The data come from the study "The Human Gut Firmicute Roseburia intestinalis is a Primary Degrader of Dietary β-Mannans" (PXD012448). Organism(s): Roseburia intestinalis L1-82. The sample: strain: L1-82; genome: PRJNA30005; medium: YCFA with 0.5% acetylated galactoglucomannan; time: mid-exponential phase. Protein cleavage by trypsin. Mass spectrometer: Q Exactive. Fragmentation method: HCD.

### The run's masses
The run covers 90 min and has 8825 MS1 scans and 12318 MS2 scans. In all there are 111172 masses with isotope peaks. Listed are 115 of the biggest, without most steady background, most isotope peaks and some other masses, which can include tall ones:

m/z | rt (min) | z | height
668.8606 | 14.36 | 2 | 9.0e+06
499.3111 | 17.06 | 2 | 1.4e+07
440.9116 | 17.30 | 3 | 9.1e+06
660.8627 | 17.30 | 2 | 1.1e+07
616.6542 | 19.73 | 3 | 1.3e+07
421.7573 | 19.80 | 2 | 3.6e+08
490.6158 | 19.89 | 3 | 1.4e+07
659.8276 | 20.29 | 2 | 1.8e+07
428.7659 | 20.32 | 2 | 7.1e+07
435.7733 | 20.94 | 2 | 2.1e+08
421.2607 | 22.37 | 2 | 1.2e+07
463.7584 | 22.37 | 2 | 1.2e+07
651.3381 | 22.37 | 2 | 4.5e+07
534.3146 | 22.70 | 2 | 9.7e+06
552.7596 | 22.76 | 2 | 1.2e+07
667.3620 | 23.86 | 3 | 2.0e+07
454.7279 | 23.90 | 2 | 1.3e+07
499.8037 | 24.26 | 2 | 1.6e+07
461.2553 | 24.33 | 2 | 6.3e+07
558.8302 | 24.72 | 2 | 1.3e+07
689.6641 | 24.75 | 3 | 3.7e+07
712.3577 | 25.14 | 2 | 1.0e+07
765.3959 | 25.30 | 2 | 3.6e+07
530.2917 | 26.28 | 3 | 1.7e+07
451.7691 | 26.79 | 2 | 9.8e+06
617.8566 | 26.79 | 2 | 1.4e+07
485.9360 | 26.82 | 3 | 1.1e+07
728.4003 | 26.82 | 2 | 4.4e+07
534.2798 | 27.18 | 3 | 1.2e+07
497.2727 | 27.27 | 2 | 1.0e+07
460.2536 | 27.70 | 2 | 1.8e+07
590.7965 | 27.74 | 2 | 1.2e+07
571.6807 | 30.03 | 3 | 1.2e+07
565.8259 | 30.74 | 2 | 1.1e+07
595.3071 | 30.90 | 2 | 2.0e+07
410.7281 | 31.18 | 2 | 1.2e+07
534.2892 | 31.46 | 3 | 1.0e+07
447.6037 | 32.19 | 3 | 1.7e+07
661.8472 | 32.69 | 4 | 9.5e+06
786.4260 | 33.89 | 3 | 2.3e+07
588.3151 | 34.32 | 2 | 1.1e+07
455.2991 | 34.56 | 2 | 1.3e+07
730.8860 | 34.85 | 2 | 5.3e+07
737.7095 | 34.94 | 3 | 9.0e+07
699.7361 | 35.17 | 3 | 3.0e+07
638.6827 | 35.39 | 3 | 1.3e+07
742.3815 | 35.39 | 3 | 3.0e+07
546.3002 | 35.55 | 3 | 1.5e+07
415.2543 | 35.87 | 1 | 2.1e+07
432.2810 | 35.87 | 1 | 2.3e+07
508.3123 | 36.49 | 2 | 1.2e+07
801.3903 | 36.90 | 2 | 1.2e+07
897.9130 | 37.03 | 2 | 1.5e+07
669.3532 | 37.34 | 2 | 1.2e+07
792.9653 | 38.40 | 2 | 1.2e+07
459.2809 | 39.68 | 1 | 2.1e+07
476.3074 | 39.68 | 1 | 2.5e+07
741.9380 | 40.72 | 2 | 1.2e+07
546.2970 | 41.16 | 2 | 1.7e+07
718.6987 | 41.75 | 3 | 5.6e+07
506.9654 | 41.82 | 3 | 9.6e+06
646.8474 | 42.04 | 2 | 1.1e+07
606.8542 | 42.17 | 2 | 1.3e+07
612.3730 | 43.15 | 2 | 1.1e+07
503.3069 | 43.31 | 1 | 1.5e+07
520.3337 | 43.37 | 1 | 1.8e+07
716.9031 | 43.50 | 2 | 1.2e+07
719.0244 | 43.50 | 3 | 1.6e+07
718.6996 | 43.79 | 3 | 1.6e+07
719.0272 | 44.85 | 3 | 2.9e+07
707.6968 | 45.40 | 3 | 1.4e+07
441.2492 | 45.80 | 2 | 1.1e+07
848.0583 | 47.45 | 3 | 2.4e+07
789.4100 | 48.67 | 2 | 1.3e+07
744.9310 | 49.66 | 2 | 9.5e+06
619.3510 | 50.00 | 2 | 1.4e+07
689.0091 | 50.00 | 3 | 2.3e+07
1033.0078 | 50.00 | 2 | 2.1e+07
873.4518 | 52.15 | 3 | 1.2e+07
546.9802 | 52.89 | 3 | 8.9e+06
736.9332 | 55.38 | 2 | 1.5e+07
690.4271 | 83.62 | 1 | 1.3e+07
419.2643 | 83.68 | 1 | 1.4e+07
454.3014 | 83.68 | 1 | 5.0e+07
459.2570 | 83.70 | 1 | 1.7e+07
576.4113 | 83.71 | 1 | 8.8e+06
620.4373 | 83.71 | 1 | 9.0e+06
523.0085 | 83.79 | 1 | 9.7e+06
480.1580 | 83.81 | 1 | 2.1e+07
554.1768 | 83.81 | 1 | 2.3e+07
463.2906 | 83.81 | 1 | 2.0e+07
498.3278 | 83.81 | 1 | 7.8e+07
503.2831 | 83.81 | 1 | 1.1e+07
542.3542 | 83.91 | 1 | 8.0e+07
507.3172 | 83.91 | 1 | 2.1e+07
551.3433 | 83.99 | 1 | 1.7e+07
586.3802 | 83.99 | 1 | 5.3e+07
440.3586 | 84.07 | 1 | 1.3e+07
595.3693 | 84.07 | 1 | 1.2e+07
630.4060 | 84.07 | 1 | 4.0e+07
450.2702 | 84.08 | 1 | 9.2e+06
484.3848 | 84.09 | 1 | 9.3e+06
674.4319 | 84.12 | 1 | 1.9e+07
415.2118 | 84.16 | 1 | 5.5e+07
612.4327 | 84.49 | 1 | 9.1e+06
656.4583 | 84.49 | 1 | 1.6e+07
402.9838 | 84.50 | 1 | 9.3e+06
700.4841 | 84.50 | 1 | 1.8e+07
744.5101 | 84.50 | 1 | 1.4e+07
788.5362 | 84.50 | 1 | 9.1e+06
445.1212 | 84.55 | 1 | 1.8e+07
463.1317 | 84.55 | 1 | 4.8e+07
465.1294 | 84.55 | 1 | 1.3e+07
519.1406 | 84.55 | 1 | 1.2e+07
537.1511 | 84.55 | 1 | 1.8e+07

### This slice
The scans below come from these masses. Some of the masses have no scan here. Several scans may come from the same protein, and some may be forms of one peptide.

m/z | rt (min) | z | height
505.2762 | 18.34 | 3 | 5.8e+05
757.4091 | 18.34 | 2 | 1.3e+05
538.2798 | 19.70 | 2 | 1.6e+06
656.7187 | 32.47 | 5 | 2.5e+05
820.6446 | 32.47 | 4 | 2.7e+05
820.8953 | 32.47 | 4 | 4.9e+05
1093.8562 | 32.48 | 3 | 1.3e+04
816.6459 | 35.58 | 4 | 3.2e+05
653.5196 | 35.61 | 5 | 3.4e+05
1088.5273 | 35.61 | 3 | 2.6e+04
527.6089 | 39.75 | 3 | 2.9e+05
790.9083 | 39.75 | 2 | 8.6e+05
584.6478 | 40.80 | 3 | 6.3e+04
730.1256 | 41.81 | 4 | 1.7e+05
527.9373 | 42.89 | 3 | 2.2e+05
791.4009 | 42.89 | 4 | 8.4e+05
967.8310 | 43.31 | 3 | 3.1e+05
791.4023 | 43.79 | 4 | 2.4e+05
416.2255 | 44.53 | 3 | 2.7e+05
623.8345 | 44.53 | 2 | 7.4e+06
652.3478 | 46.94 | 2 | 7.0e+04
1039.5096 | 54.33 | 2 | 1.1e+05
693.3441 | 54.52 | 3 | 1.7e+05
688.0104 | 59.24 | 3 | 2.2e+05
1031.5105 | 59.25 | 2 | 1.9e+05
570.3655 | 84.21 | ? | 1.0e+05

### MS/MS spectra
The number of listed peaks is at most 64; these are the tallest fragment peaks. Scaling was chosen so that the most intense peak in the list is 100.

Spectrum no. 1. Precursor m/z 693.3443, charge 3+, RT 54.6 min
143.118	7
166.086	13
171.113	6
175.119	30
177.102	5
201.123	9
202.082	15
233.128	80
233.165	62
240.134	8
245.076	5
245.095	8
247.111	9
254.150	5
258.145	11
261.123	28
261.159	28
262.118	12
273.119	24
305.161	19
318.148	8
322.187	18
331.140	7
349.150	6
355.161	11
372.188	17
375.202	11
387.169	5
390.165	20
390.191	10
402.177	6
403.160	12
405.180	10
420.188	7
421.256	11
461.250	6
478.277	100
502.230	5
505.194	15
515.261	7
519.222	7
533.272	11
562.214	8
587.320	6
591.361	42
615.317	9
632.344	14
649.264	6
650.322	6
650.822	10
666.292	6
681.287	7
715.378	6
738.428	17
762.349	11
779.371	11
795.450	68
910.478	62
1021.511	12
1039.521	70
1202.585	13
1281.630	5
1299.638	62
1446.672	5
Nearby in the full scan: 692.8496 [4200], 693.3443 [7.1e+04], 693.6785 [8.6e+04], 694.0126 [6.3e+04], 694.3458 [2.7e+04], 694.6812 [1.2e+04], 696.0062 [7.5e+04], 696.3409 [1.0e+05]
Matched peaks: 175.119 = y1, 322.187 = y2, 421.256 = y3, 478.277 = y4, 591.361 = y5, 738.428 = y6, 795.450 = y7, 910.478 = y8, 1039.521 = y9, 1202.585 = y10, 1299.638 = y11, 650.322 = y11++, 1446.672 = y12, 261.159 = b2, 375.202 = b3, 533.272 = b5, 632.344 = b6, 779.371 = b7, 305.161 = y2-NH3, 461.250 = y4-NH3, 1021.511 = y9-H2O, 1281.630 = y11-H2O, 515.261 = b5-H2O, 615.317 = b6-NH3, 715.378 = b7-CH4SO, 762.349 = b7-NH3, 233.165 = a2, 143.118 = internal AV-CO, 171.113 = internal AV, 202.082 = internal NS, 233.128 = internal PY-CO, 240.134 = internal SAV-H2O, 245.076 = internal ED, 245.095 = internal M(ox)P, 247.111 = internal VM(ox), 258.145 = internal SAV, 261.123 = internal PY, 262.118 = internal FN, 273.119 = internal NSA, 318.148 = internal AVM(ox), 331.140 = internal FNS-H2O, 349.150 = internal FNS, 372.188 = internal NSAV, 390.165 = internal PYE, 405.180 = internal SAVM(ox), 420.188 = internal FNSA, 505.194 = internal PYED, 562.214 = internal PYEDG
First choice: IFNSAVM(ox)PYEDGFIGVFR (99%)

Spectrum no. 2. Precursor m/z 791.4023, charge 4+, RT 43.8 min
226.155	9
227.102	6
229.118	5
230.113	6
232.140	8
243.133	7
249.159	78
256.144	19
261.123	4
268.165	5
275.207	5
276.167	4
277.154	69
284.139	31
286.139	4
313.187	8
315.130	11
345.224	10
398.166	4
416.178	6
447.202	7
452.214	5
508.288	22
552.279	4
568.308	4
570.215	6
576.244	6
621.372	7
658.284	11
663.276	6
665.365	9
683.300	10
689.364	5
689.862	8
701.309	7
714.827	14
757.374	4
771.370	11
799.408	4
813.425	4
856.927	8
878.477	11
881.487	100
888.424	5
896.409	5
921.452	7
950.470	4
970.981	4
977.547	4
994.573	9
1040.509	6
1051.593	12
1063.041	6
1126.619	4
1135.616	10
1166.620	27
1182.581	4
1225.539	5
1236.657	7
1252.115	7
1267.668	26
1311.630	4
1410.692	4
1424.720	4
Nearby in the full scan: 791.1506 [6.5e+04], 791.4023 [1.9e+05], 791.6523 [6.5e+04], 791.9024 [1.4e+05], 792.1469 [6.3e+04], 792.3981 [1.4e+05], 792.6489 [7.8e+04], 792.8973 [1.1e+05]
Matched peaks: 232.140 = y2, 345.224 = y3, 508.288 = y4, 621.372 = y5, 881.487 = y7, 994.573 = y8, 1051.593 = y9, 977.547 = y8-NH3, 689.364 = y12-NH3++, 284.139 = b3-H2O, 268.165 = internal GIP, 315.130 = internal GEQ, 416.178 = internal GEQT, 689.862 = y12-NH3++ M+1
First choice: AVMPYEDGFIGVFRGEQTNGIPYIYLGR (90%)

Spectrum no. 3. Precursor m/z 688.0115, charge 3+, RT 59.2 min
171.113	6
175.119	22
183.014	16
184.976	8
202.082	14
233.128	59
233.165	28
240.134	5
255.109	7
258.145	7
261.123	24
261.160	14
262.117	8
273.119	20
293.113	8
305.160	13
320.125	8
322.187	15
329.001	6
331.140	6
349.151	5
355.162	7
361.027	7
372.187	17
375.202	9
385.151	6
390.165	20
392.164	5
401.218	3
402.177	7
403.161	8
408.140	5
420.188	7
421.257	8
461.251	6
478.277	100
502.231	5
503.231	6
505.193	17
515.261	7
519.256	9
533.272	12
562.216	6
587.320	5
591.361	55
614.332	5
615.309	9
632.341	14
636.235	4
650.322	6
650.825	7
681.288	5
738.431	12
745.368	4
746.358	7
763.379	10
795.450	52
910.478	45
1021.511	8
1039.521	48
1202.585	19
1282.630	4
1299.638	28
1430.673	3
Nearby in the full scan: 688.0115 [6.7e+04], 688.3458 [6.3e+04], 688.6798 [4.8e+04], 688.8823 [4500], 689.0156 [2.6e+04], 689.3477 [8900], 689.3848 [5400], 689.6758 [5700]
Against scan 1, the neutral mass is about 16.00 Da lighter. Recurring here: scan 1's y5, y6, y7, y8, y9, y10, y11 and y11++. Moved by the same mass: scan 1's b7 to 763.379, y12 to 1430.673.
Matched peaks: 175.119 = y1, 322.187 = y2, 421.257 = y3, 478.277 = y4, 591.361 = y5, 738.431 = y6, 795.450 = y7, 910.478 = y8, 1039.521 = y9, 1202.585 = y10, 1299.638 = y11, 650.322 = y11++, 1430.673 = y12, 261.160 = b2, 375.202 = b3, 533.272 = b5, 632.341 = b6, 763.379 = b7, 305.160 = y2-NH3, 461.251 = y4-NH3, 1021.511 = y9-H2O, 515.261 = b5-H2O, 614.332 = b6-H2O, 615.309 = b6-NH3, 745.368 = b7-H2O, 746.358 = b7-NH3, 233.165 = a2, 171.113 = internal AV, 202.082 = internal NS, 233.128 = internal PY-CO, 240.134 = internal SAV-H2O, 255.109 = internal NSA-H2O, 258.145 = internal SAV, 261.123 = internal PY, 262.117 = internal FN, 273.119 = internal NSA, 293.113 = internal YE, 320.125 = internal DGF, 331.140 = internal FNS-H2O, 349.151 = internal FNS, 372.187 = internal NSAV, 390.165 = internal PYE, 392.164 = internal MPY, 408.140 = internal YED, 420.188 = internal FNSA, 505.193 = internal PYED, 562.216 = internal PYEDG, 650.825 = y11++ M+1
First choice: IFNSAVMPYEDGFIGVFR (99%)

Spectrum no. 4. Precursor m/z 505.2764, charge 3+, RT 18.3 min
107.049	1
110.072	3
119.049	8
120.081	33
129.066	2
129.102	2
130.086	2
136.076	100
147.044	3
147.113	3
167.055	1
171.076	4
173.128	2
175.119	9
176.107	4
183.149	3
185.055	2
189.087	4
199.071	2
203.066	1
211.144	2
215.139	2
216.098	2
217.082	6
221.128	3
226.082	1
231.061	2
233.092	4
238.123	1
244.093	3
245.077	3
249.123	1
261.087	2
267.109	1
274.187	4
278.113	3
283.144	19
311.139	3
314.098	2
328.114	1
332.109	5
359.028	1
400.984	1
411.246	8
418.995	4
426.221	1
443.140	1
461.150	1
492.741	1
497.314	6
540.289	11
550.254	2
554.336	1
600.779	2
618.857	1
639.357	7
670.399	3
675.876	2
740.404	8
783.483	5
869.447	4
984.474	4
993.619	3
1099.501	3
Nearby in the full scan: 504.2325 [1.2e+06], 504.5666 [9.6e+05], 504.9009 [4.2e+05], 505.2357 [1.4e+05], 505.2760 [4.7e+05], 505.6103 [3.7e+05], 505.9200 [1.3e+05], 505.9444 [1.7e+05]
Matched peaks: 147.113 = y1, 670.399 = y6, 783.483 = y7, 993.619 = y9, 497.314 = y9++, 554.336 = y10++, 618.857 = y11++, 675.876 = y12++, 278.113 = b2, 129.102 = y1-H2O, 130.086 = y1-NH3, 261.087 = b2-NH3, 136.076 = immonium Y
First choice: YNENPIIGRNPVK (99%)
Looks chimeric with: YFTDDETVEHVR/3 at m/z 504.23, with 175.119 = y1, 274.187 = y2, 311.139 = b2, 411.246 = y3, 540.289 = y4, 639.357 = y5, 740.404 = y6, 869.447 = y7, 984.474 = y8, 1099.501 = y9

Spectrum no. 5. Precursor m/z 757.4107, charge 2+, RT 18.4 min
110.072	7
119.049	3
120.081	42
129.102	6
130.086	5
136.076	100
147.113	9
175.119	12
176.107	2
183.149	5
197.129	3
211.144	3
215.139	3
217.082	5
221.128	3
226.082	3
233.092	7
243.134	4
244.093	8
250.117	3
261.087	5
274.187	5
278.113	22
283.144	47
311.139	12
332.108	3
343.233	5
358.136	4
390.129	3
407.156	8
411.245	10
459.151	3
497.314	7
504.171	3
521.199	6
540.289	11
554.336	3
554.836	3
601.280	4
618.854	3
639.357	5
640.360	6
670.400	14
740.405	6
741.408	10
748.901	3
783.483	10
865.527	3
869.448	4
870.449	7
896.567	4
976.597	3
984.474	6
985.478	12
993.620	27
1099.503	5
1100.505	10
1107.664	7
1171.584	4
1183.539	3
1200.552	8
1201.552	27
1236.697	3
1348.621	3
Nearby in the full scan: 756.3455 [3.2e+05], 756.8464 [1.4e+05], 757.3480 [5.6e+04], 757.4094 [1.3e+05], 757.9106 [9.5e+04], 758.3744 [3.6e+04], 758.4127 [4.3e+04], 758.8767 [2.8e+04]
The same neutral mass as scan 4, at another charge and at about the same time. Recurring here: that scan's b2, y1, y6, y7, y9, y9++, y10++ and y11++.
Matched peaks: 147.113 = y1, 343.233 = y3, 670.400 = y6, 783.483 = y7, 896.567 = y8, 993.620 = y9, 497.314 = y9++, 1107.664 = y10, 554.336 = y10++, 1236.697 = y11, 618.854 = y11++, 278.113 = b2, 407.156 = b3, 521.199 = b4, 1171.584 = b10, 129.102 = y1-H2O, 130.086 = y1-NH3, 976.597 = y9-NH3, 261.087 = b2-NH3, 390.129 = b3-NH3, 504.171 = b4-NH3, 250.117 = a2, 748.901 = p-NH3++, 183.149 = internal PI-CO, 197.129 = internal PV, 211.144 = internal PI, 226.082 = internal NE-H2O, 244.093 = internal NE, 358.136 = internal NEN, 136.076 = immonium Y, 554.836 = y10++ M+1
First choice: YNENPIIGRNPVK (99%)
Looks chimeric with: YFTDDETVEHVR/2 at m/z 755.84, with 175.119 = y1, 274.187 = y2, 311.139 = b2, 411.245 = y3, 540.289 = y4, 639.357 = y5, 740.405 = y6, 869.448 = y7, 984.474 = y8, 1099.503 = y9, 1200.552 = y10

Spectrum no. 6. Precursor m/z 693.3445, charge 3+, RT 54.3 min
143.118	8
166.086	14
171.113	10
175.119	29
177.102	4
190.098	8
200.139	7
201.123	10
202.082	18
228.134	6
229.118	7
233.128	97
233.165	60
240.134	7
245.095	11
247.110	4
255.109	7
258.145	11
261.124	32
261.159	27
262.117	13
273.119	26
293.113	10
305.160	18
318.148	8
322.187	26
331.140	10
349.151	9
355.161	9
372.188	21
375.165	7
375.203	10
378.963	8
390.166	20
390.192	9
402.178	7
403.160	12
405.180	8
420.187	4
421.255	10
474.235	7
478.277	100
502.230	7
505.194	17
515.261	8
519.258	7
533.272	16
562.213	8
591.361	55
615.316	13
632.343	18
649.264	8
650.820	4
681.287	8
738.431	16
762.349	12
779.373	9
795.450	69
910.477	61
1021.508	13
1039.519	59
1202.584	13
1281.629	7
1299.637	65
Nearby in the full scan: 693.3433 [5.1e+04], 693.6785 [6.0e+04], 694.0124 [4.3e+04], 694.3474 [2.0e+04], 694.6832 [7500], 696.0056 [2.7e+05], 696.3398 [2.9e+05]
Same precursor as scan 1 and at about the same time. The peaks in common include that scan's y4, y5, y6, y7, y8, y9, y10 and y11.
Matched peaks: 175.119 = y1, 322.187 = y2, 421.255 = y3, 478.277 = y4, 591.361 = y5, 738.431 = y6, 795.450 = y7, 910.477 = y8, 1039.519 = y9, 1202.584 = y10, 1299.637 = y11, 261.159 = b2, 375.203 = b3, 533.272 = b5, 632.343 = b6, 779.373 = b7, 305.160 = y2-NH3, 1021.508 = y9-H2O, 1281.629 = y11-H2O, 515.261 = b5-H2O, 615.316 = b6-NH3, 762.349 = b7-NH3, 233.165 = a2, 143.118 = internal AV-CO, 171.113 = internal AV, 202.082 = internal NS, 233.128 = internal PY-CO, 240.134 = internal SAV-H2O, 245.095 = internal M(ox)P, 247.110 = internal VM(ox), 255.109 = internal NSA-H2O, 258.145 = internal SAV, 261.124 = internal PY, 262.117 = internal FN, 273.119 = internal NSA, 293.113 = internal YE, 318.148 = internal AVM(ox), 331.140 = internal FNS-H2O, 349.151 = internal FNS, 372.188 = internal NSAV, 390.166 = internal PYE, 405.180 = internal SAVM(ox), 420.187 = internal FNSA, 505.194 = internal PYED, 562.213 = internal PYEDG
First choice: IFNSAVM(ox)PYEDGFIGVFR (99%)

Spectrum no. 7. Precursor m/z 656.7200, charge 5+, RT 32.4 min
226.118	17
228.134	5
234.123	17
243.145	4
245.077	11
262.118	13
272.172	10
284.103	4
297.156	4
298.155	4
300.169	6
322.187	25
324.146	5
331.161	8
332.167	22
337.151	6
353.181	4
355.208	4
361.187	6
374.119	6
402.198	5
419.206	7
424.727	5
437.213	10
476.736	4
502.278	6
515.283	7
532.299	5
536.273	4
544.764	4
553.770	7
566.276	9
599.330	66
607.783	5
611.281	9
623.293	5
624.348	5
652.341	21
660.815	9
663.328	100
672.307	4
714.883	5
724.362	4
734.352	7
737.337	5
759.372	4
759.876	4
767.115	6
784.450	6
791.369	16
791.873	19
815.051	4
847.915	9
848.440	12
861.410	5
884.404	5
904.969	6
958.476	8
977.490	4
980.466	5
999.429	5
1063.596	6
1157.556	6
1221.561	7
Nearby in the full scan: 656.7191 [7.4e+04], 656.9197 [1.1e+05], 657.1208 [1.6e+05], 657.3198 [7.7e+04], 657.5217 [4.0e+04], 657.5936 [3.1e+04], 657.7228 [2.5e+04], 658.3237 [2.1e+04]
Matched peaks: 272.172 = y2, 419.206 = y3, 566.276 = y4, 663.328 = y5, 332.167 = y5++, 848.440 = y7, 424.727 = y7++, 977.490 = y8, 553.770 = y9++, 1221.561 = y10, 611.281 = y10++, 660.815 = y11++, 734.352 = y12++, 791.369 = y13++, 847.915 = y14++, 331.161 = b3, 402.198 = b4, 515.283 = b5, 652.341 = b6, 476.736 = b8++, 607.783 = b10++, 672.307 = b11++, 980.466 = b16++, 355.208 = y3-CH4SO, 502.278 = y4-CH4SO, 599.330 = y5-CH4SO, 300.169 = y5-CH4SO++, 784.450 = y7-CH4SO, 544.764 = y9-H2O++, 1157.556 = y10-CH4SO, 759.372 = y13-CH4SO++, 624.348 = a6, 228.134 = internal IN, 234.123 = internal NF-CO, 243.145 = internal NK, 245.077 = internal DE, 262.118 = internal NF, 322.187 = internal AIH, 324.146 = internal HW, 361.187 = internal NFV, 374.119 = internal DEE, 437.213 = internal DAIH, 759.876 = y13-CH4SO++ M+1, 791.873 = y13++ M+1
First choice: SKDAIHWNFDENKINFVDEEGKPFM(ox)PR (99%)

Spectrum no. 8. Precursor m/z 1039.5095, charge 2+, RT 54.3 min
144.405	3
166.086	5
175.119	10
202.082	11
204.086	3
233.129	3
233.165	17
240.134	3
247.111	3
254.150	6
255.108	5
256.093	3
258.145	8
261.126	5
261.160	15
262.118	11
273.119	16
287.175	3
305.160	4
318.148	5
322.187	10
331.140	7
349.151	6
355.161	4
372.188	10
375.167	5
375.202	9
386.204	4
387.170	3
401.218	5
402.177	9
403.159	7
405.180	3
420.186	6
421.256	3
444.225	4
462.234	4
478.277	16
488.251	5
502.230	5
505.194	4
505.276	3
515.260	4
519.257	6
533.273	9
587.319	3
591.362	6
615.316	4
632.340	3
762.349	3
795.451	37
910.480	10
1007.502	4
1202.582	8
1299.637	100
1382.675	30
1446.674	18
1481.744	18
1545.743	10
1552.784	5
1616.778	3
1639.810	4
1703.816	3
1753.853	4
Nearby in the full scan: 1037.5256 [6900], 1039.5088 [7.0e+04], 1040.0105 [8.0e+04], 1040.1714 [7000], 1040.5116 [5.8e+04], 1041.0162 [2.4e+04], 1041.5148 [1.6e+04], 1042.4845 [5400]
The same neutral mass as scan 1, at another charge and at about the same time. Shared peaks include that scan's y3, y4, y5, y7, y8, y10, y11 and y12.
Matched peaks: 175.119 = y1, 322.187 = y2, 421.256 = y3, 478.277 = y4, 591.362 = y5, 795.451 = y7, 910.480 = y8, 1202.582 = y10, 1299.637 = y11, 1446.674 = y12, 1545.743 = y13, 1616.778 = y14, 1703.816 = y15, 261.160 = b2, 375.202 = b3, 462.234 = b4, 533.273 = b5, 632.340 = b6, 305.160 = y2-NH3, 1382.675 = y12-CH4SO, 1481.744 = y13-CH4SO, 1552.784 = y14-CH4SO, 1639.810 = y15-CH4SO, 1753.853 = y16-CH4SO, 444.225 = b4-H2O, 515.260 = b5-H2O, 615.316 = b6-NH3, 762.349 = b7-NH3, 233.165 = a2, 505.276 = a5, 1007.502 = p-CH4SO++, 202.082 = internal NS, 233.129 = internal PY-CO, 240.134 = internal SAV-H2O, 247.111 = internal VM(ox), 255.108 = internal NSA-H2O, 258.145 = internal SAV, 261.126 = internal PY, 262.118 = internal FN, 273.119 = internal NSA, 318.148 = internal AVM(ox), 331.140 = internal FNS-H2O, 349.151 = internal FNS, 372.188 = internal NSAV, 405.180 = internal SAVM(ox), 420.186 = internal FNSA, 505.194 = internal PYED
First choice: IFNSAVM(ox)PYEDGFIGVFR (99%)

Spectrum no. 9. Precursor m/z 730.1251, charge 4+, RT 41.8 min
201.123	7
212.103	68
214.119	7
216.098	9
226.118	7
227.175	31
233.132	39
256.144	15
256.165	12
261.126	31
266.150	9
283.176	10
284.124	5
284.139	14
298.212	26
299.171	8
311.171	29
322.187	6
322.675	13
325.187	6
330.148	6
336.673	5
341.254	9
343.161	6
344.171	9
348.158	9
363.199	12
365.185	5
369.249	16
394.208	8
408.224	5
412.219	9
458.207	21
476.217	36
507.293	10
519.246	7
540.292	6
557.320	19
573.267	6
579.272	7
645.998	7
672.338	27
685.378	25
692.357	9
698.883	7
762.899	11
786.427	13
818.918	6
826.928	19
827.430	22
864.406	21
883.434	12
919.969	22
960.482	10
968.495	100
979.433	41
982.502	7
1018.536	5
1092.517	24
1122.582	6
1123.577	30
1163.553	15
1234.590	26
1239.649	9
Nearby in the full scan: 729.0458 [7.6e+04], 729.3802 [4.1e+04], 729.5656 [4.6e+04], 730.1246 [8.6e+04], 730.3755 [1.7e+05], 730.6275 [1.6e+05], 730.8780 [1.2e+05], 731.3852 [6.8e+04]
Matched peaks: 557.320 = y4, 685.378 = y6, 786.427 = y7, 1239.649 = y11, 762.899 = y13++, 826.928 = y14++, 919.969 = y15++, 968.495 = y16++, 645.998 = y16+++, 1123.577 = y19++, 261.126 = b2, 348.158 = b3, 476.217 = b4, 573.267 = b5, 672.338 = b6, 883.434 = b8, 982.502 = b9, 344.171 = y2-NH3, 540.292 = y4-NH3, 330.148 = b3-H2O, 412.219 = b4-CH4SO, 458.207 = b4-H2O, 233.132 = a2, 201.123 = internal IS, 212.103 = internal PN, 214.119 = internal NV, 216.098 = internal SQ, 226.118 = internal QP, 256.144 = internal PW-CO, 284.139 = internal PW, 311.171 = internal VPN, 325.187 = internal QPV, 408.224 = internal PVPN, 507.293 = internal PVPNV, 827.430 = y14++ M+1
First choice: M(ox)ISQPVPNVPWQERPENLTGAPVWR (99%)
Looks chimeric with: ILAALDGDITDSTR/2 at m/z 730.88, with 227.175 = b2, 298.212 = b3, 363.199 = y3, 369.249 = b4, 579.272 = y5, 692.357 = y6, 864.406 = y8, 979.433 = y9, 1092.517 = y10, 1163.553 = y11, 1234.590 = y12

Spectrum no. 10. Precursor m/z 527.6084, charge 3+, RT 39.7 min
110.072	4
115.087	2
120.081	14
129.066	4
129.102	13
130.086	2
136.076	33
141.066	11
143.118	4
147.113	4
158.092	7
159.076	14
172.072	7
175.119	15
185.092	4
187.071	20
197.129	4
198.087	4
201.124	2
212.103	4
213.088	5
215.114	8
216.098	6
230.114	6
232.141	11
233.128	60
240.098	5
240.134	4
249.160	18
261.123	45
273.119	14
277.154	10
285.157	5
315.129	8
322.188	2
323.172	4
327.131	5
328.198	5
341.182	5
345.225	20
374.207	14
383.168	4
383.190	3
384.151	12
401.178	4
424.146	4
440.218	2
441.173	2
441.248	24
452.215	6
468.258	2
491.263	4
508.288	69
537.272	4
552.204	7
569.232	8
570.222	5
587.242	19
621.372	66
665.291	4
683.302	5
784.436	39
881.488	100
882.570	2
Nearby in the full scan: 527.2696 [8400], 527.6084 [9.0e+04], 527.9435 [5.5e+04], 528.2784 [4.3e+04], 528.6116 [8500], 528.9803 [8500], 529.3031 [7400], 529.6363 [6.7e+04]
Compared with scan 2, this peptide measures about 1581.78 Da lighter. Shared peaks include that scan's y2, y3, y4, y5 and y7.
Matched peaks: 175.119 = y1, 232.141 = y2, 345.225 = y3, 508.288 = y4, 621.372 = y5, 784.436 = y6, 881.488 = y7, 441.248 = y7++, 187.071 = b2, 315.129 = b3, 587.242 = b6, 158.092 = y1-NH3, 215.114 = y2-NH3, 328.198 = y3-NH3, 491.263 = y4-NH3, 569.232 = b6-H2O, 683.302 = b7-NH3, 159.076 = a2, 172.072 = internal NG, 198.087 = internal TN-H2O, 212.103 = internal QT-H2O, 216.098 = internal TN, 230.114 = internal QT, 233.128 = internal PY-CO, 249.160 = internal YI-CO, 261.123 = internal PY, 273.119 = internal TNG, 277.154 = internal YI, 285.157 = internal NGI, 374.207 = internal IPY, 401.178 = internal QTNG, 440.218 = internal YIY, 537.272 = internal PYIY, 136.076 = immonium Y
First choice: GEQTNGIPYIYLGR (99%)

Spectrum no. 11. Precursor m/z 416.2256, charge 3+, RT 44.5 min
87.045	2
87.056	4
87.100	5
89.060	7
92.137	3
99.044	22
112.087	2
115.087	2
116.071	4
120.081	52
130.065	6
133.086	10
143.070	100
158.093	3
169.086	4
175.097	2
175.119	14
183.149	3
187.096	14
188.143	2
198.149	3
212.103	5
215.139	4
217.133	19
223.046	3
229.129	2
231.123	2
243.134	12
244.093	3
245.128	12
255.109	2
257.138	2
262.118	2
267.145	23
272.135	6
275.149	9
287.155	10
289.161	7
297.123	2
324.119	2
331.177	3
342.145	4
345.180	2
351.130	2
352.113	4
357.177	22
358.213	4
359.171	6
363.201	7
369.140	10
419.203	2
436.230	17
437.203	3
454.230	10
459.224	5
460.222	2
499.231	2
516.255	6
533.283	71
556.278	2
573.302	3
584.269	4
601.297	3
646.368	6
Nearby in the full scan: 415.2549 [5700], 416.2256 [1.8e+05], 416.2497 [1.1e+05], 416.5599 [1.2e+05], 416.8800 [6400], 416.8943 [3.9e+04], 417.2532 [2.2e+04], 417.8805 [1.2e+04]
Matched peaks: 175.119 = y1, 289.161 = y2, 436.230 = y3, 533.283 = y4, 267.145 = y4++, 646.368 = y5, 243.134 = b2, 357.177 = b3, 454.230 = b4, 601.297 = b5, 158.093 = y1-NH3, 272.135 = y2-NH3, 419.203 = y3-NH3, 516.255 = y4-NH3, 437.203 = b4-NH3, 584.269 = b5-NH3, 215.139 = a2, 573.302 = a5, 212.103 = internal NP, 217.133 = internal PF-CO, 244.093 = internal EN, 245.128 = internal PF, 262.118 = internal FN, 358.213 = internal PFL, 359.171 = internal NPF, 87.056 = immonium N, 112.087 = immonium R-NH3, 120.081 = immonium F
First choice: IENPFLPFNR (99%)

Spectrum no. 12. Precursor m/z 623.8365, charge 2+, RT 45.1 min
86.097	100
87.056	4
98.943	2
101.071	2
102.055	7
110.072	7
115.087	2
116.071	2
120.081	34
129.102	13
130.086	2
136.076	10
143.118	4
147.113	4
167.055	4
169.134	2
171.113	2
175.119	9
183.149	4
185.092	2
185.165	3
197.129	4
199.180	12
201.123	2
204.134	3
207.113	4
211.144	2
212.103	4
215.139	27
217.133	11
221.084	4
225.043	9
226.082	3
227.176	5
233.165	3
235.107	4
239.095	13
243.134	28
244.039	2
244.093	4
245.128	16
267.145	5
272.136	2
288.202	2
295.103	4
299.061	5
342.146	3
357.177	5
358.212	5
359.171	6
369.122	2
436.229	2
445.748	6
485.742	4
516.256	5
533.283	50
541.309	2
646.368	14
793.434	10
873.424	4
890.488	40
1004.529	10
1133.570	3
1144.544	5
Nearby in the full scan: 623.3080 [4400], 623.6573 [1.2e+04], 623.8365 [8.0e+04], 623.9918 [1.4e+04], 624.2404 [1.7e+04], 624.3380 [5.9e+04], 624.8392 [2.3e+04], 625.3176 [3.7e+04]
The same neutral mass as scan 11, in a different charge state. Recurring here: scan 11's b2, b3, y1, y3, y4 and y5.
Matched peaks: 175.119 = y1, 436.229 = y3, 533.283 = y4, 646.368 = y5, 793.434 = y6, 890.488 = y7, 445.748 = y7++, 1004.529 = y8, 1133.570 = y9, 243.134 = b2, 357.177 = b3, 272.136 = y2-NH3, 516.256 = y4-NH3, 215.139 = a2, 183.149 = internal LP-CO, 211.144 = internal LP, 212.103 = internal NP, 217.133 = internal PF-CO, 226.082 = internal EN-H2O, 244.093 = internal EN, 245.128 = internal PF, 358.212 = internal PFL, 359.171 = internal NPF, 86.097 = immonium L/I, 87.056 = immonium N, 102.055 = immonium E, 120.081 = immonium F
First choice: IENPFLPFNR (99%)

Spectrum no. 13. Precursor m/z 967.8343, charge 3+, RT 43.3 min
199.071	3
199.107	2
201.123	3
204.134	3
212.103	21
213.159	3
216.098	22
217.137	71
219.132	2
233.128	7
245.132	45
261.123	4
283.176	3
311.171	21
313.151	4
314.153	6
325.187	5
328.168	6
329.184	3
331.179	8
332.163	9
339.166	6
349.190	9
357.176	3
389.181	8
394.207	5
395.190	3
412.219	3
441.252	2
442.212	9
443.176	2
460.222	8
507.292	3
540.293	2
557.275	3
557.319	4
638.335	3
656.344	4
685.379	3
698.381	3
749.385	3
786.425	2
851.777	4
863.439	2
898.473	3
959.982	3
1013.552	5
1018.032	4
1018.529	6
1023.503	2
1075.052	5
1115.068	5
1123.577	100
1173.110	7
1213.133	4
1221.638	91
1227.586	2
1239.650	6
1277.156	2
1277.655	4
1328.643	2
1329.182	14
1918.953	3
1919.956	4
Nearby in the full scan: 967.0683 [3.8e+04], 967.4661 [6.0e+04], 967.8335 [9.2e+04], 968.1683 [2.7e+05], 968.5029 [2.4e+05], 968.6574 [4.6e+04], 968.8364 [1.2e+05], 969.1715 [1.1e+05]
Against scan 9, this peptide measures about 15.99 Da lighter. The peaks in common include scan 9's y4, y6, y7, y11 and y19++. Moved by the same mass: scan 9's b2 to 245.132, b3 to 332.163, b4 to 460.222, b5 to 557.275, b6 to 656.344.
Matched peaks: 557.319 = y4, 685.379 = y6, 786.425 = y7, 1013.552 = y9, 1239.650 = y11, 698.381 = y12++, 1018.032 = y17++, 1075.052 = y18++, 1123.577 = y19++, 1329.182 = y23++, 245.132 = b2, 332.163 = b3, 460.222 = b4, 557.275 = b5, 656.344 = b6, 540.293 = y4-NH3, 441.252 = y8-H2O++, 1918.953 = y16-NH3, 959.982 = y16-NH3++, 1115.068 = y19-NH3++, 1213.133 = y21-NH3++, 1277.156 = y22-NH3++, 314.153 = b3-H2O, 442.212 = b4-H2O, 638.335 = b6-H2O, 217.137 = a2, 201.123 = internal IS, 212.103 = internal PN, 216.098 = internal SQ, 311.171 = internal VPN, 313.151 = internal SQP, 325.187 = internal QPV, 329.184 = internal ISQ, 339.166 = internal ENL-H2O, 357.176 = internal ENL, 412.219 = internal SQPV, 507.292 = internal PVPNV, 1018.529 = y17++ M+1, 1277.655 = y22-NH3++ M+1, 1919.956 = y16-NH3 M+1
First choice: MISQPVPNVPWQERPENLTGAPVWR (99%)

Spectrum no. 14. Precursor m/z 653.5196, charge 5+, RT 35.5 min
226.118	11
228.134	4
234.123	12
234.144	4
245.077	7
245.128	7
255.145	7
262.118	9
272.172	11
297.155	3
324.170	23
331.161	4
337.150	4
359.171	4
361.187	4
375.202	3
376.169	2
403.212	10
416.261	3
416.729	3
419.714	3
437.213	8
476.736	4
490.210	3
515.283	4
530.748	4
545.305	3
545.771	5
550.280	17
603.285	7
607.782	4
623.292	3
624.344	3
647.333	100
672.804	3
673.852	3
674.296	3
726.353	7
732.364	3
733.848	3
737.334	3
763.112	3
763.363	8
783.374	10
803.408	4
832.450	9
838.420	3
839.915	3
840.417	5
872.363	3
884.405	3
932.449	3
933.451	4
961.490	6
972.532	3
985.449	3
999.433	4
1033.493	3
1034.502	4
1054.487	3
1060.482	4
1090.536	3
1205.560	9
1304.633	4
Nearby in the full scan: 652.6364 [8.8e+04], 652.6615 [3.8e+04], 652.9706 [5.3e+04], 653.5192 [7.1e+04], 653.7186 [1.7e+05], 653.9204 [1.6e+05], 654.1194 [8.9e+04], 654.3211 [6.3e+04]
Relative to scan 7, the neutral mass is about 16.00 Da lighter. The peaks in common include that scan's b3, b5, b8++, b10++ and y2. Shifted by that mass, divided by the ion's charge: scan 7's y3 to 403.212, y4 to 550.280, y5 to 647.333, y5++ to 324.170, y7 to 832.450.
Matched peaks: 272.172 = y2, 403.212 = y3, 550.280 = y4, 647.333 = y5, 324.170 = y5++, 832.450 = y7, 416.729 = y7++, 961.490 = y8, 1090.536 = y9, 545.771 = y9++, 1205.560 = y10, 603.285 = y10++, 1304.633 = y11, 726.353 = y12++, 783.374 = y13++, 839.915 = y14++, 331.161 = b3, 515.283 = b5, 838.420 = b7, 419.714 = b7++, 476.736 = b8++, 607.782 = b10++, 255.145 = y2-NH3, 228.134 = internal IN, 234.123 = internal NF-CO, 245.077 = internal DE, 245.128 = internal PF, 262.118 = internal NF, 361.187 = internal NFV, 375.202 = internal INF, 376.169 = internal PFM, 437.213 = internal DAIH, 840.417 = y14++ M+1
First choice: SKDAIHWNFDENKINFVDEEGKPFMPR (99%)

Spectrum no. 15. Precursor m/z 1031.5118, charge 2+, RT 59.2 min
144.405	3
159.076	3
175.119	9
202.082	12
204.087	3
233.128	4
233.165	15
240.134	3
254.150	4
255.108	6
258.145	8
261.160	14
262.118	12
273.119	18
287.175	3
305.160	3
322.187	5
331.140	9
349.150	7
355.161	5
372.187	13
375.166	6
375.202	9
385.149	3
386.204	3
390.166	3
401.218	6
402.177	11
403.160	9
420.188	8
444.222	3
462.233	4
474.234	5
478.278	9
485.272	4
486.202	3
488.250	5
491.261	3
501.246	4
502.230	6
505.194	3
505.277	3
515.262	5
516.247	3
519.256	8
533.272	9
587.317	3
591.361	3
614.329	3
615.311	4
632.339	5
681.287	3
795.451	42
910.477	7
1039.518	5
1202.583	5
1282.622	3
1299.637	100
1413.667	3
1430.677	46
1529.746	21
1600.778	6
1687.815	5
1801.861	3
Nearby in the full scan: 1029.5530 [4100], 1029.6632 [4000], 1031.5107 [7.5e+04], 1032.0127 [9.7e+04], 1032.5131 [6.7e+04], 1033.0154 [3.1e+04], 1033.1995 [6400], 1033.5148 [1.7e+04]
Same neutral mass as scan 3, at another charge and at about the same time. The peaks in common include that scan's y4, y5, y7, y8, y9, y10, y11 and y12.
Matched peaks: 175.119 = y1, 322.187 = y2, 478.278 = y4, 591.361 = y5, 795.451 = y7, 910.477 = y8, 1039.518 = y9, 1202.583 = y10, 1299.637 = y11, 1430.677 = y12, 1529.746 = y13, 1600.778 = y14, 1687.815 = y15, 1801.861 = y16, 261.160 = b2, 375.202 = b3, 462.233 = b4, 533.272 = b5, 632.339 = b6, 305.160 = y2-NH3, 444.222 = b4-H2O, 515.262 = b5-H2O, 516.247 = b5-NH3, 614.329 = b6-H2O, 615.311 = b6-NH3, 233.165 = a2, 505.277 = a5, 159.076 = internal SA, 202.082 = internal NS, 240.134 = internal SAV-H2O, 255.108 = internal NSA-H2O, 258.145 = internal SAV, 262.118 = internal FN, 273.119 = internal NSA, 331.140 = internal FNS-H2O, 349.150 = internal FNS, 372.187 = internal NSAV, 390.166 = internal PYE, 420.188 = internal FNSA, 505.194 = internal PYED
First choice: IFNSAVMPYEDGFIGVFR (99%)

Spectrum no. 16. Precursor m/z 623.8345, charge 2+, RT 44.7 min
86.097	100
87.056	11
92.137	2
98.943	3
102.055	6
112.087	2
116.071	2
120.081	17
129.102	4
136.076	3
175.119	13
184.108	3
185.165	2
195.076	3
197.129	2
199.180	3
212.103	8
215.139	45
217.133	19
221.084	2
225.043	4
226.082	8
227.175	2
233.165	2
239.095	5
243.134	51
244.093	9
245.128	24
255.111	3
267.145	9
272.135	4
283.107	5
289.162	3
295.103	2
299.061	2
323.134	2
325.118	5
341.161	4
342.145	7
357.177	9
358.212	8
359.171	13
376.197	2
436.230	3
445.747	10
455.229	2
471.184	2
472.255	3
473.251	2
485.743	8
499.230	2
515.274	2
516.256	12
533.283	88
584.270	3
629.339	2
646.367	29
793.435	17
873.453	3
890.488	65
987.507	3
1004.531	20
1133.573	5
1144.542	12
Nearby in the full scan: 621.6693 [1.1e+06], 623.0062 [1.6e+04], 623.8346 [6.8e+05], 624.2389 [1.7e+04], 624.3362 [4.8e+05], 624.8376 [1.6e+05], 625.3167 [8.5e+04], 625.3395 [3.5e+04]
The same neutral mass as scan 11, at another charge and at about the same time. The peaks in common include that scan's b2, b3, y1, y2, y3, y4 and y5.
Matched peaks: 175.119 = y1, 289.162 = y2, 436.230 = y3, 533.283 = y4, 646.367 = y5, 793.435 = y6, 890.488 = y7, 445.747 = y7++, 1004.531 = y8, 1133.573 = y9, 243.134 = b2, 357.177 = b3, 272.135 = y2-NH3, 515.274 = y4-H2O, 516.256 = y4-NH3, 629.339 = y5-NH3, 873.453 = y7-NH3, 987.507 = y8-NH3, 584.270 = b5-NH3, 215.139 = a2, 184.108 = internal NP-CO, 212.103 = internal NP, 217.133 = internal PF-CO, 226.082 = internal EN-H2O, 244.093 = internal EN, 245.128 = internal PF, 358.212 = internal PFL, 359.171 = internal NPF, 472.255 = internal NPFL, 86.097 = immonium L/I, 87.056 = immonium N, 102.055 = immonium E, 112.087 = immonium R-NH3, 120.081 = immonium F
First choice: IENPFLPFNR (99%)

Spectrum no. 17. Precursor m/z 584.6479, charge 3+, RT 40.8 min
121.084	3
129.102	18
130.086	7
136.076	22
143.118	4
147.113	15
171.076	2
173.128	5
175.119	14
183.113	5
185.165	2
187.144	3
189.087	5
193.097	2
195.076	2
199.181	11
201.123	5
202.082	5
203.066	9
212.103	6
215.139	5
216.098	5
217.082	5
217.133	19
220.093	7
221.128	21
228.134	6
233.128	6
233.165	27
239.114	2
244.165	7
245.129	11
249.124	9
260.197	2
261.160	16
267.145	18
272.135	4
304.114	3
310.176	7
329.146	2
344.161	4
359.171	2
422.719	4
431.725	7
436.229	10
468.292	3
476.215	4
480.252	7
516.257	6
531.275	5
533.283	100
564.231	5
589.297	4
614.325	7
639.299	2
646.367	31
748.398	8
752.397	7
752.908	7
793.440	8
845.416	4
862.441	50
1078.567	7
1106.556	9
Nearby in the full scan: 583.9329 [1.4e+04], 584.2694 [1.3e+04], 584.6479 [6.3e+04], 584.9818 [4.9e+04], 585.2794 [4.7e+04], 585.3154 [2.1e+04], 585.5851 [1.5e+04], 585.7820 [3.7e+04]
Against scan 12, this peptide measures about 505.26 Da heavier. Shared peaks include that scan's y1, y3, y4, y5 and y6. Moved by the same mass: that scan's b2 to 748.398 (b6 here), b3 to 862.441 (b7 here).
Matched peaks: 175.119 = y1, 436.229 = y3, 533.283 = y4, 267.145 = y4++, 646.367 = y5, 793.440 = y6, 249.124 = b2, 748.398 = b6, 862.441 = b7, 431.725 = b7++, 480.252 = b8++, 1106.556 = b9, 272.135 = y2-NH3, 516.257 = y4-NH3, 245.129 = b4-NH3++, 845.416 = b7-NH3, 422.719 = b7-H2O++, 221.128 = a2, 1078.567 = a9, 212.103 = internal NP, 233.165 = internal FL-CO, 261.160 = internal FL, 359.171 = internal NPF
First choice: TFTRIENPFLPFNR (99%)

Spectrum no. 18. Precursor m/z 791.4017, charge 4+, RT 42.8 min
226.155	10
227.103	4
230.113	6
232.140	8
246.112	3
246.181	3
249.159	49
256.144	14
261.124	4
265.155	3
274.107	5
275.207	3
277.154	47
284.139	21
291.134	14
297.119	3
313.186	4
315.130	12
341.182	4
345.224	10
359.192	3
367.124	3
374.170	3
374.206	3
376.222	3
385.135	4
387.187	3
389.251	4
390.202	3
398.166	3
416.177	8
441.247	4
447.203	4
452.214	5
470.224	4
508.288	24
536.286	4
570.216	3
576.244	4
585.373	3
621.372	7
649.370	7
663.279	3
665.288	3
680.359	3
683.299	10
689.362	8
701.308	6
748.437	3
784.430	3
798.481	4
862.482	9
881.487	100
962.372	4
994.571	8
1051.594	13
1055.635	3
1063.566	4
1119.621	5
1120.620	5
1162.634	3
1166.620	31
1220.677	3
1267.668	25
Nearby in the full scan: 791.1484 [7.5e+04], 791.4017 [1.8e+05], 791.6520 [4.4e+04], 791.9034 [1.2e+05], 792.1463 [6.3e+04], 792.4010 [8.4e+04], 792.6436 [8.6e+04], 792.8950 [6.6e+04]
The same precursor as scan 2. Recurring here: scan 2's y2, y3, y4, y5, y7, y8 and y9.
Matched peaks: 232.140 = y2, 345.224 = y3, 508.288 = y4, 621.372 = y5, 784.430 = y6, 881.487 = y7, 441.247 = y7++, 994.571 = y8, 1051.594 = y9, 689.362 = y12-NH3++, 284.139 = b3-H2O, 297.119 = internal GEQ-H2O, 315.130 = internal GEQ, 374.206 = internal IPY, 416.177 = internal GEQT
First choice: AVMPYEDGFIGVFRGEQTNGIPYIYLGR (90%)

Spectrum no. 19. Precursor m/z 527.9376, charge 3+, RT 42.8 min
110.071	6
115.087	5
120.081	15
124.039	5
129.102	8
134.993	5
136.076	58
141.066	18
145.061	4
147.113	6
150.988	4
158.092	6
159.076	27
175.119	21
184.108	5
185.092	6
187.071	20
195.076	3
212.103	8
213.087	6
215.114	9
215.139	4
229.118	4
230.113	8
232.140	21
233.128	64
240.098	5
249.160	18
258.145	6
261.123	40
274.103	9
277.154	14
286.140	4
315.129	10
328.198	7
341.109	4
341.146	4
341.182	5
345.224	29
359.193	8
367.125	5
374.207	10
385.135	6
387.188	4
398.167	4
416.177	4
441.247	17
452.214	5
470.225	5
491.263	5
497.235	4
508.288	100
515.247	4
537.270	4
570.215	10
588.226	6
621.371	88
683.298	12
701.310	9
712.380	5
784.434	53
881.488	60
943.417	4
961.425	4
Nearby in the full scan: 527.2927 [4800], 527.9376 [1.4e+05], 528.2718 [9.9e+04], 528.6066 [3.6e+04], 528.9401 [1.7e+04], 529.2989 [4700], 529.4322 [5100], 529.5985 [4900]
Against scan 10, the neutral mass is about 0.99 Da heavier. The peaks in common include scan 10's y1, y2, y3, y4, y5, y6, y7 and y7++. Moved by the same mass: that scan's b6 to 588.226.
Matched peaks: 175.119 = y1, 232.140 = y2, 345.224 = y3, 508.288 = y4, 621.371 = y5, 784.434 = y6, 881.488 = y7, 441.247 = y7++, 187.071 = b2, 315.129 = b3, 416.177 = b4, 588.226 = b6, 701.310 = b7, 961.425 = b9, 158.092 = y1-NH3, 215.114 = y2-NH3, 328.198 = y3-NH3, 491.263 = y4-NH3, 398.167 = b4-H2O, 570.215 = b6-H2O, 683.298 = b7-H2O, 943.417 = b9-H2O, 159.076 = a2, 212.103 = internal QT-H2O, 230.113 = internal QT, 233.128 = internal PY-CO, 249.160 = internal YI-CO, 261.123 = internal PY, 274.103 = internal TN(deam)G, 277.154 = internal YI, 286.140 = internal N(deam)GI, 374.207 = internal IPY, 387.188 = internal TN(deam)GI, 537.270 = internal PYIY, 136.076 = immonium Y
First choice: GEQTN(deam)GIPYIYLGR (98%)

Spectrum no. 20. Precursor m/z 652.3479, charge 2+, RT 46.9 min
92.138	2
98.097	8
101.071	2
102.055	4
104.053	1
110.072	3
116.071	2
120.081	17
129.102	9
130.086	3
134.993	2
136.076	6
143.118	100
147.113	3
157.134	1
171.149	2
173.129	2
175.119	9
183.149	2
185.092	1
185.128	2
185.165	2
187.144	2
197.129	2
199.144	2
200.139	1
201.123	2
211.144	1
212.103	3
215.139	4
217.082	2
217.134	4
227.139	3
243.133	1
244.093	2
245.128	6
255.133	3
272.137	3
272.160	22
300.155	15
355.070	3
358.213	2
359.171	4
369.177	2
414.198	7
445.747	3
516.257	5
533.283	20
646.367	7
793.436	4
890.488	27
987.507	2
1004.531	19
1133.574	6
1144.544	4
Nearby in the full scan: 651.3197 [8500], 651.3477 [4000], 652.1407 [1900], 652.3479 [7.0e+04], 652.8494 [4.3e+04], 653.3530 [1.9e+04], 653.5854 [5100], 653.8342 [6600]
Compared with scan 12, the neutral mass is about 57.02 Da heavier. Shared peaks include scan 12's y1, y4, y5, y6, y7, y7++, y8 and y9. Moved by the same mass: that scan's b2 to 300.155, b3 to 414.198.
Matched peaks: 175.119 = y1, 533.283 = y4, 646.367 = y5, 793.436 = y6, 890.488 = y7, 445.747 = y7++, 1004.531 = y8, 1133.574 = y9, 300.155 = b2, 414.198 = b3, 272.137 = y2-NH3, 516.257 = y4-NH3, 987.507 = y8-NH3, 143.118 = a1, 272.160 = a2, 183.149 = internal LP-CO, 211.144 = internal LP, 212.103 = internal NP, 217.134 = internal PF-CO, 244.093 = internal EN, 245.128 = internal PF, 358.213 = internal PFL, 359.171 = internal NPF, 102.055 = immonium E, 120.081 = immonium F
First choice: (cam)-IENPFLPFNR (85%)

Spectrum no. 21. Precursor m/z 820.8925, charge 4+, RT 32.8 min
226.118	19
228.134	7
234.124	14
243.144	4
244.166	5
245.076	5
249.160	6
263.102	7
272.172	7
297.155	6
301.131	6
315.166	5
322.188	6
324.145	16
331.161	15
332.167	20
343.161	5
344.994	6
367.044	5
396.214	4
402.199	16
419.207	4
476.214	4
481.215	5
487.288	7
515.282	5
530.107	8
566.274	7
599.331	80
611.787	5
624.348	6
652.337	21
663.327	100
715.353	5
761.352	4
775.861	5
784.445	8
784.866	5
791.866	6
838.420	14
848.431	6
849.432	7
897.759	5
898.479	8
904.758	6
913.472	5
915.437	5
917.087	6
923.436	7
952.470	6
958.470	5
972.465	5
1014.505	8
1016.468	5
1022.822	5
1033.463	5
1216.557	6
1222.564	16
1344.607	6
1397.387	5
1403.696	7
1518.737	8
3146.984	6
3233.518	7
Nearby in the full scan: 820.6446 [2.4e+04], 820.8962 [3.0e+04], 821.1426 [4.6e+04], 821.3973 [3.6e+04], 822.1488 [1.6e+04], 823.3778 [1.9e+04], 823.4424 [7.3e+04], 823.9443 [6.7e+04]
Against scan 7, the neutral mass is about 0.98 Da heavier. Shared peaks include that scan's b4, b5, b6, y2, y3, y4, y5 and y5++. Moved by the same mass, divided by the ion's charge: scan 7's y13++ to 791.866.
Matched peaks: 272.172 = y2, 419.207 = y3, 566.274 = y4, 663.327 = y5, 332.167 = y5++, 396.214 = y6++, 791.866 = y13++, 331.161 = b3, 402.199 = b4, 515.282 = b5, 652.337 = b6, 838.420 = b7, 952.470 = b8, 599.331 = y5-CH4SO, 784.445 = y7-CH4SO, 1403.696 = y12-CH4SO, 784.866 = b13-NH3++, 487.288 = a5, 624.348 = a6, 315.166 = internal KDA, 322.188 = internal AIH
First choice: SKDAIHWNFDENKIN(deam)FVDEEGKPFM(ox)PR (70%); SKDAIHWNFDENKINFVDEEGKPFM(ox)PR via the M+1 peak (10%); SKDAIHWNFDEN(deam)KINFVDEEGKPFM(ox)PR (5%)
The extra dalton could be deamidation or an isotope peak.

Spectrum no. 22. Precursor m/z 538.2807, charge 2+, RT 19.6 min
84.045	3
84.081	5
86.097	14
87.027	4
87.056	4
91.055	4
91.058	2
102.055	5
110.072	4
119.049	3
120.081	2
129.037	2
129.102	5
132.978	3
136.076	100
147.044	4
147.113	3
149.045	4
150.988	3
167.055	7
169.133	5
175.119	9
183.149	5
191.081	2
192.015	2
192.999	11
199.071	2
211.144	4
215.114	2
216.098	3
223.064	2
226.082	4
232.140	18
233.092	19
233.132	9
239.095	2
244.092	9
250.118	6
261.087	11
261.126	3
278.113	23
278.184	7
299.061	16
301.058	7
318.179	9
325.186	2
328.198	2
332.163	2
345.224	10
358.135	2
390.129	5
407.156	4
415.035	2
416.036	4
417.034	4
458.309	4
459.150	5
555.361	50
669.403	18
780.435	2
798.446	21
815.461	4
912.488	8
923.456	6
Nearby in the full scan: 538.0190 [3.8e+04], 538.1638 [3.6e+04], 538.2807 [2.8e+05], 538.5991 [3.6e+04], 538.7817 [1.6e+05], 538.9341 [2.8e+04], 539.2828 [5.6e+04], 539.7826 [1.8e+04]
Compared with scan 5, this peptide measures about 438.26 Da lighter. The peaks in common include that scan's b2 and b3. Shifted by that mass, divided by the ion's charge: that scan's y6 to 232.140 (y2 here), y7 to 345.224 (y3 here), y8 to 458.309 (y4 here), y9 to 555.361 (y5 here), y9++ to 278.184 (y5++ here).
Matched peaks: 175.119 = y1, 232.140 = y2, 345.224 = y3, 458.309 = y4, 555.361 = y5, 278.184 = y5++, 669.403 = y6, 798.446 = y7, 912.488 = y8, 278.113 = b2, 407.156 = b3, 215.114 = y2-NH3, 328.198 = y3-NH3, 780.435 = y7-H2O, 261.087 = b2-NH3, 390.129 = b3-NH3, 250.118 = a2, 183.149 = internal PI-CO, 211.144 = internal PI, 216.098 = internal NE-CO, 226.082 = internal NE-H2O, 244.092 = internal NE, 325.186 = internal NPI, 358.135 = internal NEN, 84.045 = immonium E-H2O, 86.097 = immonium L/I, 87.056 = immonium N, 102.055 = immonium E, 136.076 = immonium Y
First choice: YNENPIIGR (99%)

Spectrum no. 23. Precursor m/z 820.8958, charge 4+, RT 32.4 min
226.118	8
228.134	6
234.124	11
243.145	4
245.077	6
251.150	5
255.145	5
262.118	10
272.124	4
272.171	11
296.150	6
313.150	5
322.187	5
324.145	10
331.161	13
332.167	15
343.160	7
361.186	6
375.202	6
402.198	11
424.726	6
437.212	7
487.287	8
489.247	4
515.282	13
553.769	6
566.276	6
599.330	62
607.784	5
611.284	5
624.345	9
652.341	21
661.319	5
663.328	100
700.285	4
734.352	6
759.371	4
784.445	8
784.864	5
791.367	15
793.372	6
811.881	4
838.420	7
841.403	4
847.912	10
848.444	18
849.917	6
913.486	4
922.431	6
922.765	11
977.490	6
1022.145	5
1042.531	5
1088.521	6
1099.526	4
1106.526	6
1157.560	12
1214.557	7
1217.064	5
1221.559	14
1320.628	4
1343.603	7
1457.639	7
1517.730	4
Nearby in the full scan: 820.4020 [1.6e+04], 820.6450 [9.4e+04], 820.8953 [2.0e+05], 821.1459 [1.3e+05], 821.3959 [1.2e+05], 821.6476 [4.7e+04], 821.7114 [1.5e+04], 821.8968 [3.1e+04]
Matched peaks: 272.171 = y2, 566.276 = y4, 663.328 = y5, 332.167 = y5++, 848.444 = y7, 424.726 = y7++, 977.490 = y8, 489.247 = y8++, 1106.526 = y9, 553.769 = y9++, 1221.559 = y10, 611.284 = y10++, 1320.628 = y11, 734.352 = y12++, 791.367 = y13++, 847.912 = y14++, 922.431 = y22+++, 1022.145 = y25+++, 331.161 = b3, 402.198 = b4, 515.282 = b5, 652.341 = b6, 838.420 = b7, 1099.526 = b9, 1214.557 = b10, 607.784 = b10++, 1343.603 = b11, 1457.639 = b12, 793.372 = b13++, 849.917 = b14++, 255.145 = y2-NH3, 599.330 = y5-CH4SO, 784.445 = y7-CH4SO, 913.486 = y8-CH4SO, 1042.531 = y9-CH4SO, 1088.521 = y9-H2O, 1157.560 = y10-CH4SO, 1517.730 = y13-CH4SO, 759.371 = y13-CH4SO++, 313.150 = b3-H2O, 784.864 = b13-NH3++, 841.403 = b14-NH3++, 487.287 = a5, 624.345 = a6, 228.134 = internal IN, 234.124 = internal NF-CO, 243.145 = internal NK, 245.077 = internal DE, 251.150 = internal IH, 262.118 = internal NF, 296.150 = internal HW-CO, 322.187 = internal AIH, 324.145 = internal HW, 361.186 = internal NFV, 375.202 = internal INF, 437.212 = internal DAIH, 922.765 = y22+++ M+1
First choice: SKDAIHWNFDENKINFVDEEGKPFM(ox)PR via the M+1 peak (99%)

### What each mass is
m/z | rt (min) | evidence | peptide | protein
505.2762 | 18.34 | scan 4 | YNENPIIGRNPVK | Beta-1,4-mannooligosaccharide phosphorylase (C7G6G1)
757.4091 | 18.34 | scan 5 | YNENPIIGRNPVK | Beta-1,4-mannooligosaccharide phosphorylase (C7G6G1)
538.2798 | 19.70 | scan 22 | YNENPIIGR | Beta-1,4-mannooligosaccharide phosphorylase (C7G6G1)
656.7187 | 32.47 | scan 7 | SKDAIHWNFDENKINFVDEEGKPFM(ox)PR | Beta-1,4-mannooligosaccharide phosphorylase (C7G6G1)
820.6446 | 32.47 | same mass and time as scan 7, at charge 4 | SKDAIHWNFDENKINFVDEEGKPFM(ox)PR | Beta-1,4-mannooligosaccharide phosphorylase (C7G6G1)
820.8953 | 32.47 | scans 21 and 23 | SKDAIHWNFDENKINFVDEEGKPFM(ox)PR via the M+1 peak | Beta-1,4-mannooligosaccharide phosphorylase (C7G6G1)
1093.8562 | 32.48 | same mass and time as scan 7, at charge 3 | SKDAIHWNFDENKINFVDEEGKPFM(ox)PR | Beta-1,4-mannooligosaccharide phosphorylase (C7G6G1)
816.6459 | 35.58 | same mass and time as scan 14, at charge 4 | SKDAIHWNFDENKINFVDEEGKPFMPR | Beta-1,4-mannooligosaccharide phosphorylase (C7G6G1)
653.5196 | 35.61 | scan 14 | SKDAIHWNFDENKINFVDEEGKPFMPR | Beta-1,4-mannooligosaccharide phosphorylase (C7G6G1)
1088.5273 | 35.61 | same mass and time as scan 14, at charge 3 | SKDAIHWNFDENKINFVDEEGKPFMPR | Beta-1,4-mannooligosaccharide phosphorylase (C7G6G1)
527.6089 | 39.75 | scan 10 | GEQTNGIPYIYLGR | Beta-1,4-mannooligosaccharide phosphorylase (C7G6G1)
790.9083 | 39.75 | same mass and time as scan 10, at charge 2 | GEQTNGIPYIYLGR | Beta-1,4-mannooligosaccharide phosphorylase (C7G6G1)
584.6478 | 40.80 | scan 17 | TFTRIENPFLPFNR | Beta-1,4-mannooligosaccharide phosphorylase (C7G6G1)
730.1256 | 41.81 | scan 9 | M(ox)ISQPVPNVPWQERPENLTGAPVWR | Beta-1,4-mannooligosaccharide phosphorylase (C7G6G1)
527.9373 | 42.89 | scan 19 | GEQTN(deam)GIPYIYLGR | Beta-1,4-mannooligosaccharide phosphorylase (C7G6G1)
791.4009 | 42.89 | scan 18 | AVMPYEDGFIGVFRGEQTNGIPYIYLGR | Beta-1,4-mannooligosaccharide phosphorylase (C7G6G1)
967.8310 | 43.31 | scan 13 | MISQPVPNVPWQERPENLTGAPVWR | Beta-1,4-mannooligosaccharide phosphorylase (C7G6G1)
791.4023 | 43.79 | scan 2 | AVMPYEDGFIGVFRGEQTNGIPYIYLGR | Beta-1,4-mannooligosaccharide phosphorylase (C7G6G1)
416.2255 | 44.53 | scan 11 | IENPFLPFNR | Beta-1,4-mannooligosaccharide phosphorylase (C7G6G1)
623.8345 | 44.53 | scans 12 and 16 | IENPFLPFNR | Beta-1,4-mannooligosaccharide phosphorylase (C7G6G1)
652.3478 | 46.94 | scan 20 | (cam)-IENPFLPFNR | Beta-1,4-mannooligosaccharide phosphorylase (C7G6G1)
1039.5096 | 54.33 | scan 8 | IFNSAVM(ox)PYEDGFIGVFR | Beta-1,4-mannooligosaccharide phosphorylase (C7G6G1)
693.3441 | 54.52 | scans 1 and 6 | IFNSAVM(ox)PYEDGFIGVFR | Beta-1,4-mannooligosaccharide phosphorylase (C7G6G1)
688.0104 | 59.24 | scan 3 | IFNSAVMPYEDGFIGVFR | Beta-1,4-mannooligosaccharide phosphorylase (C7G6G1)
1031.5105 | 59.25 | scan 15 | IFNSAVMPYEDGFIGVFR | Beta-1,4-mannooligosaccharide phosphorylase (C7G6G1)
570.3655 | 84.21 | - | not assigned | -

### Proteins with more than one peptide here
- Scans 1, 2, 3, 4, 5, 6, 7, 8, 9, 10, 11, 12, 13, 14, 15, 16, 17, 18, 19, 20, 21, 22 and 23: 9 peptides of Beta-1,4-mannooligosaccharide phosphorylase (RIL182_01100, C7G6G1). These scans cover residues 6-43, 48-106 and 143-156 of its 340 residues.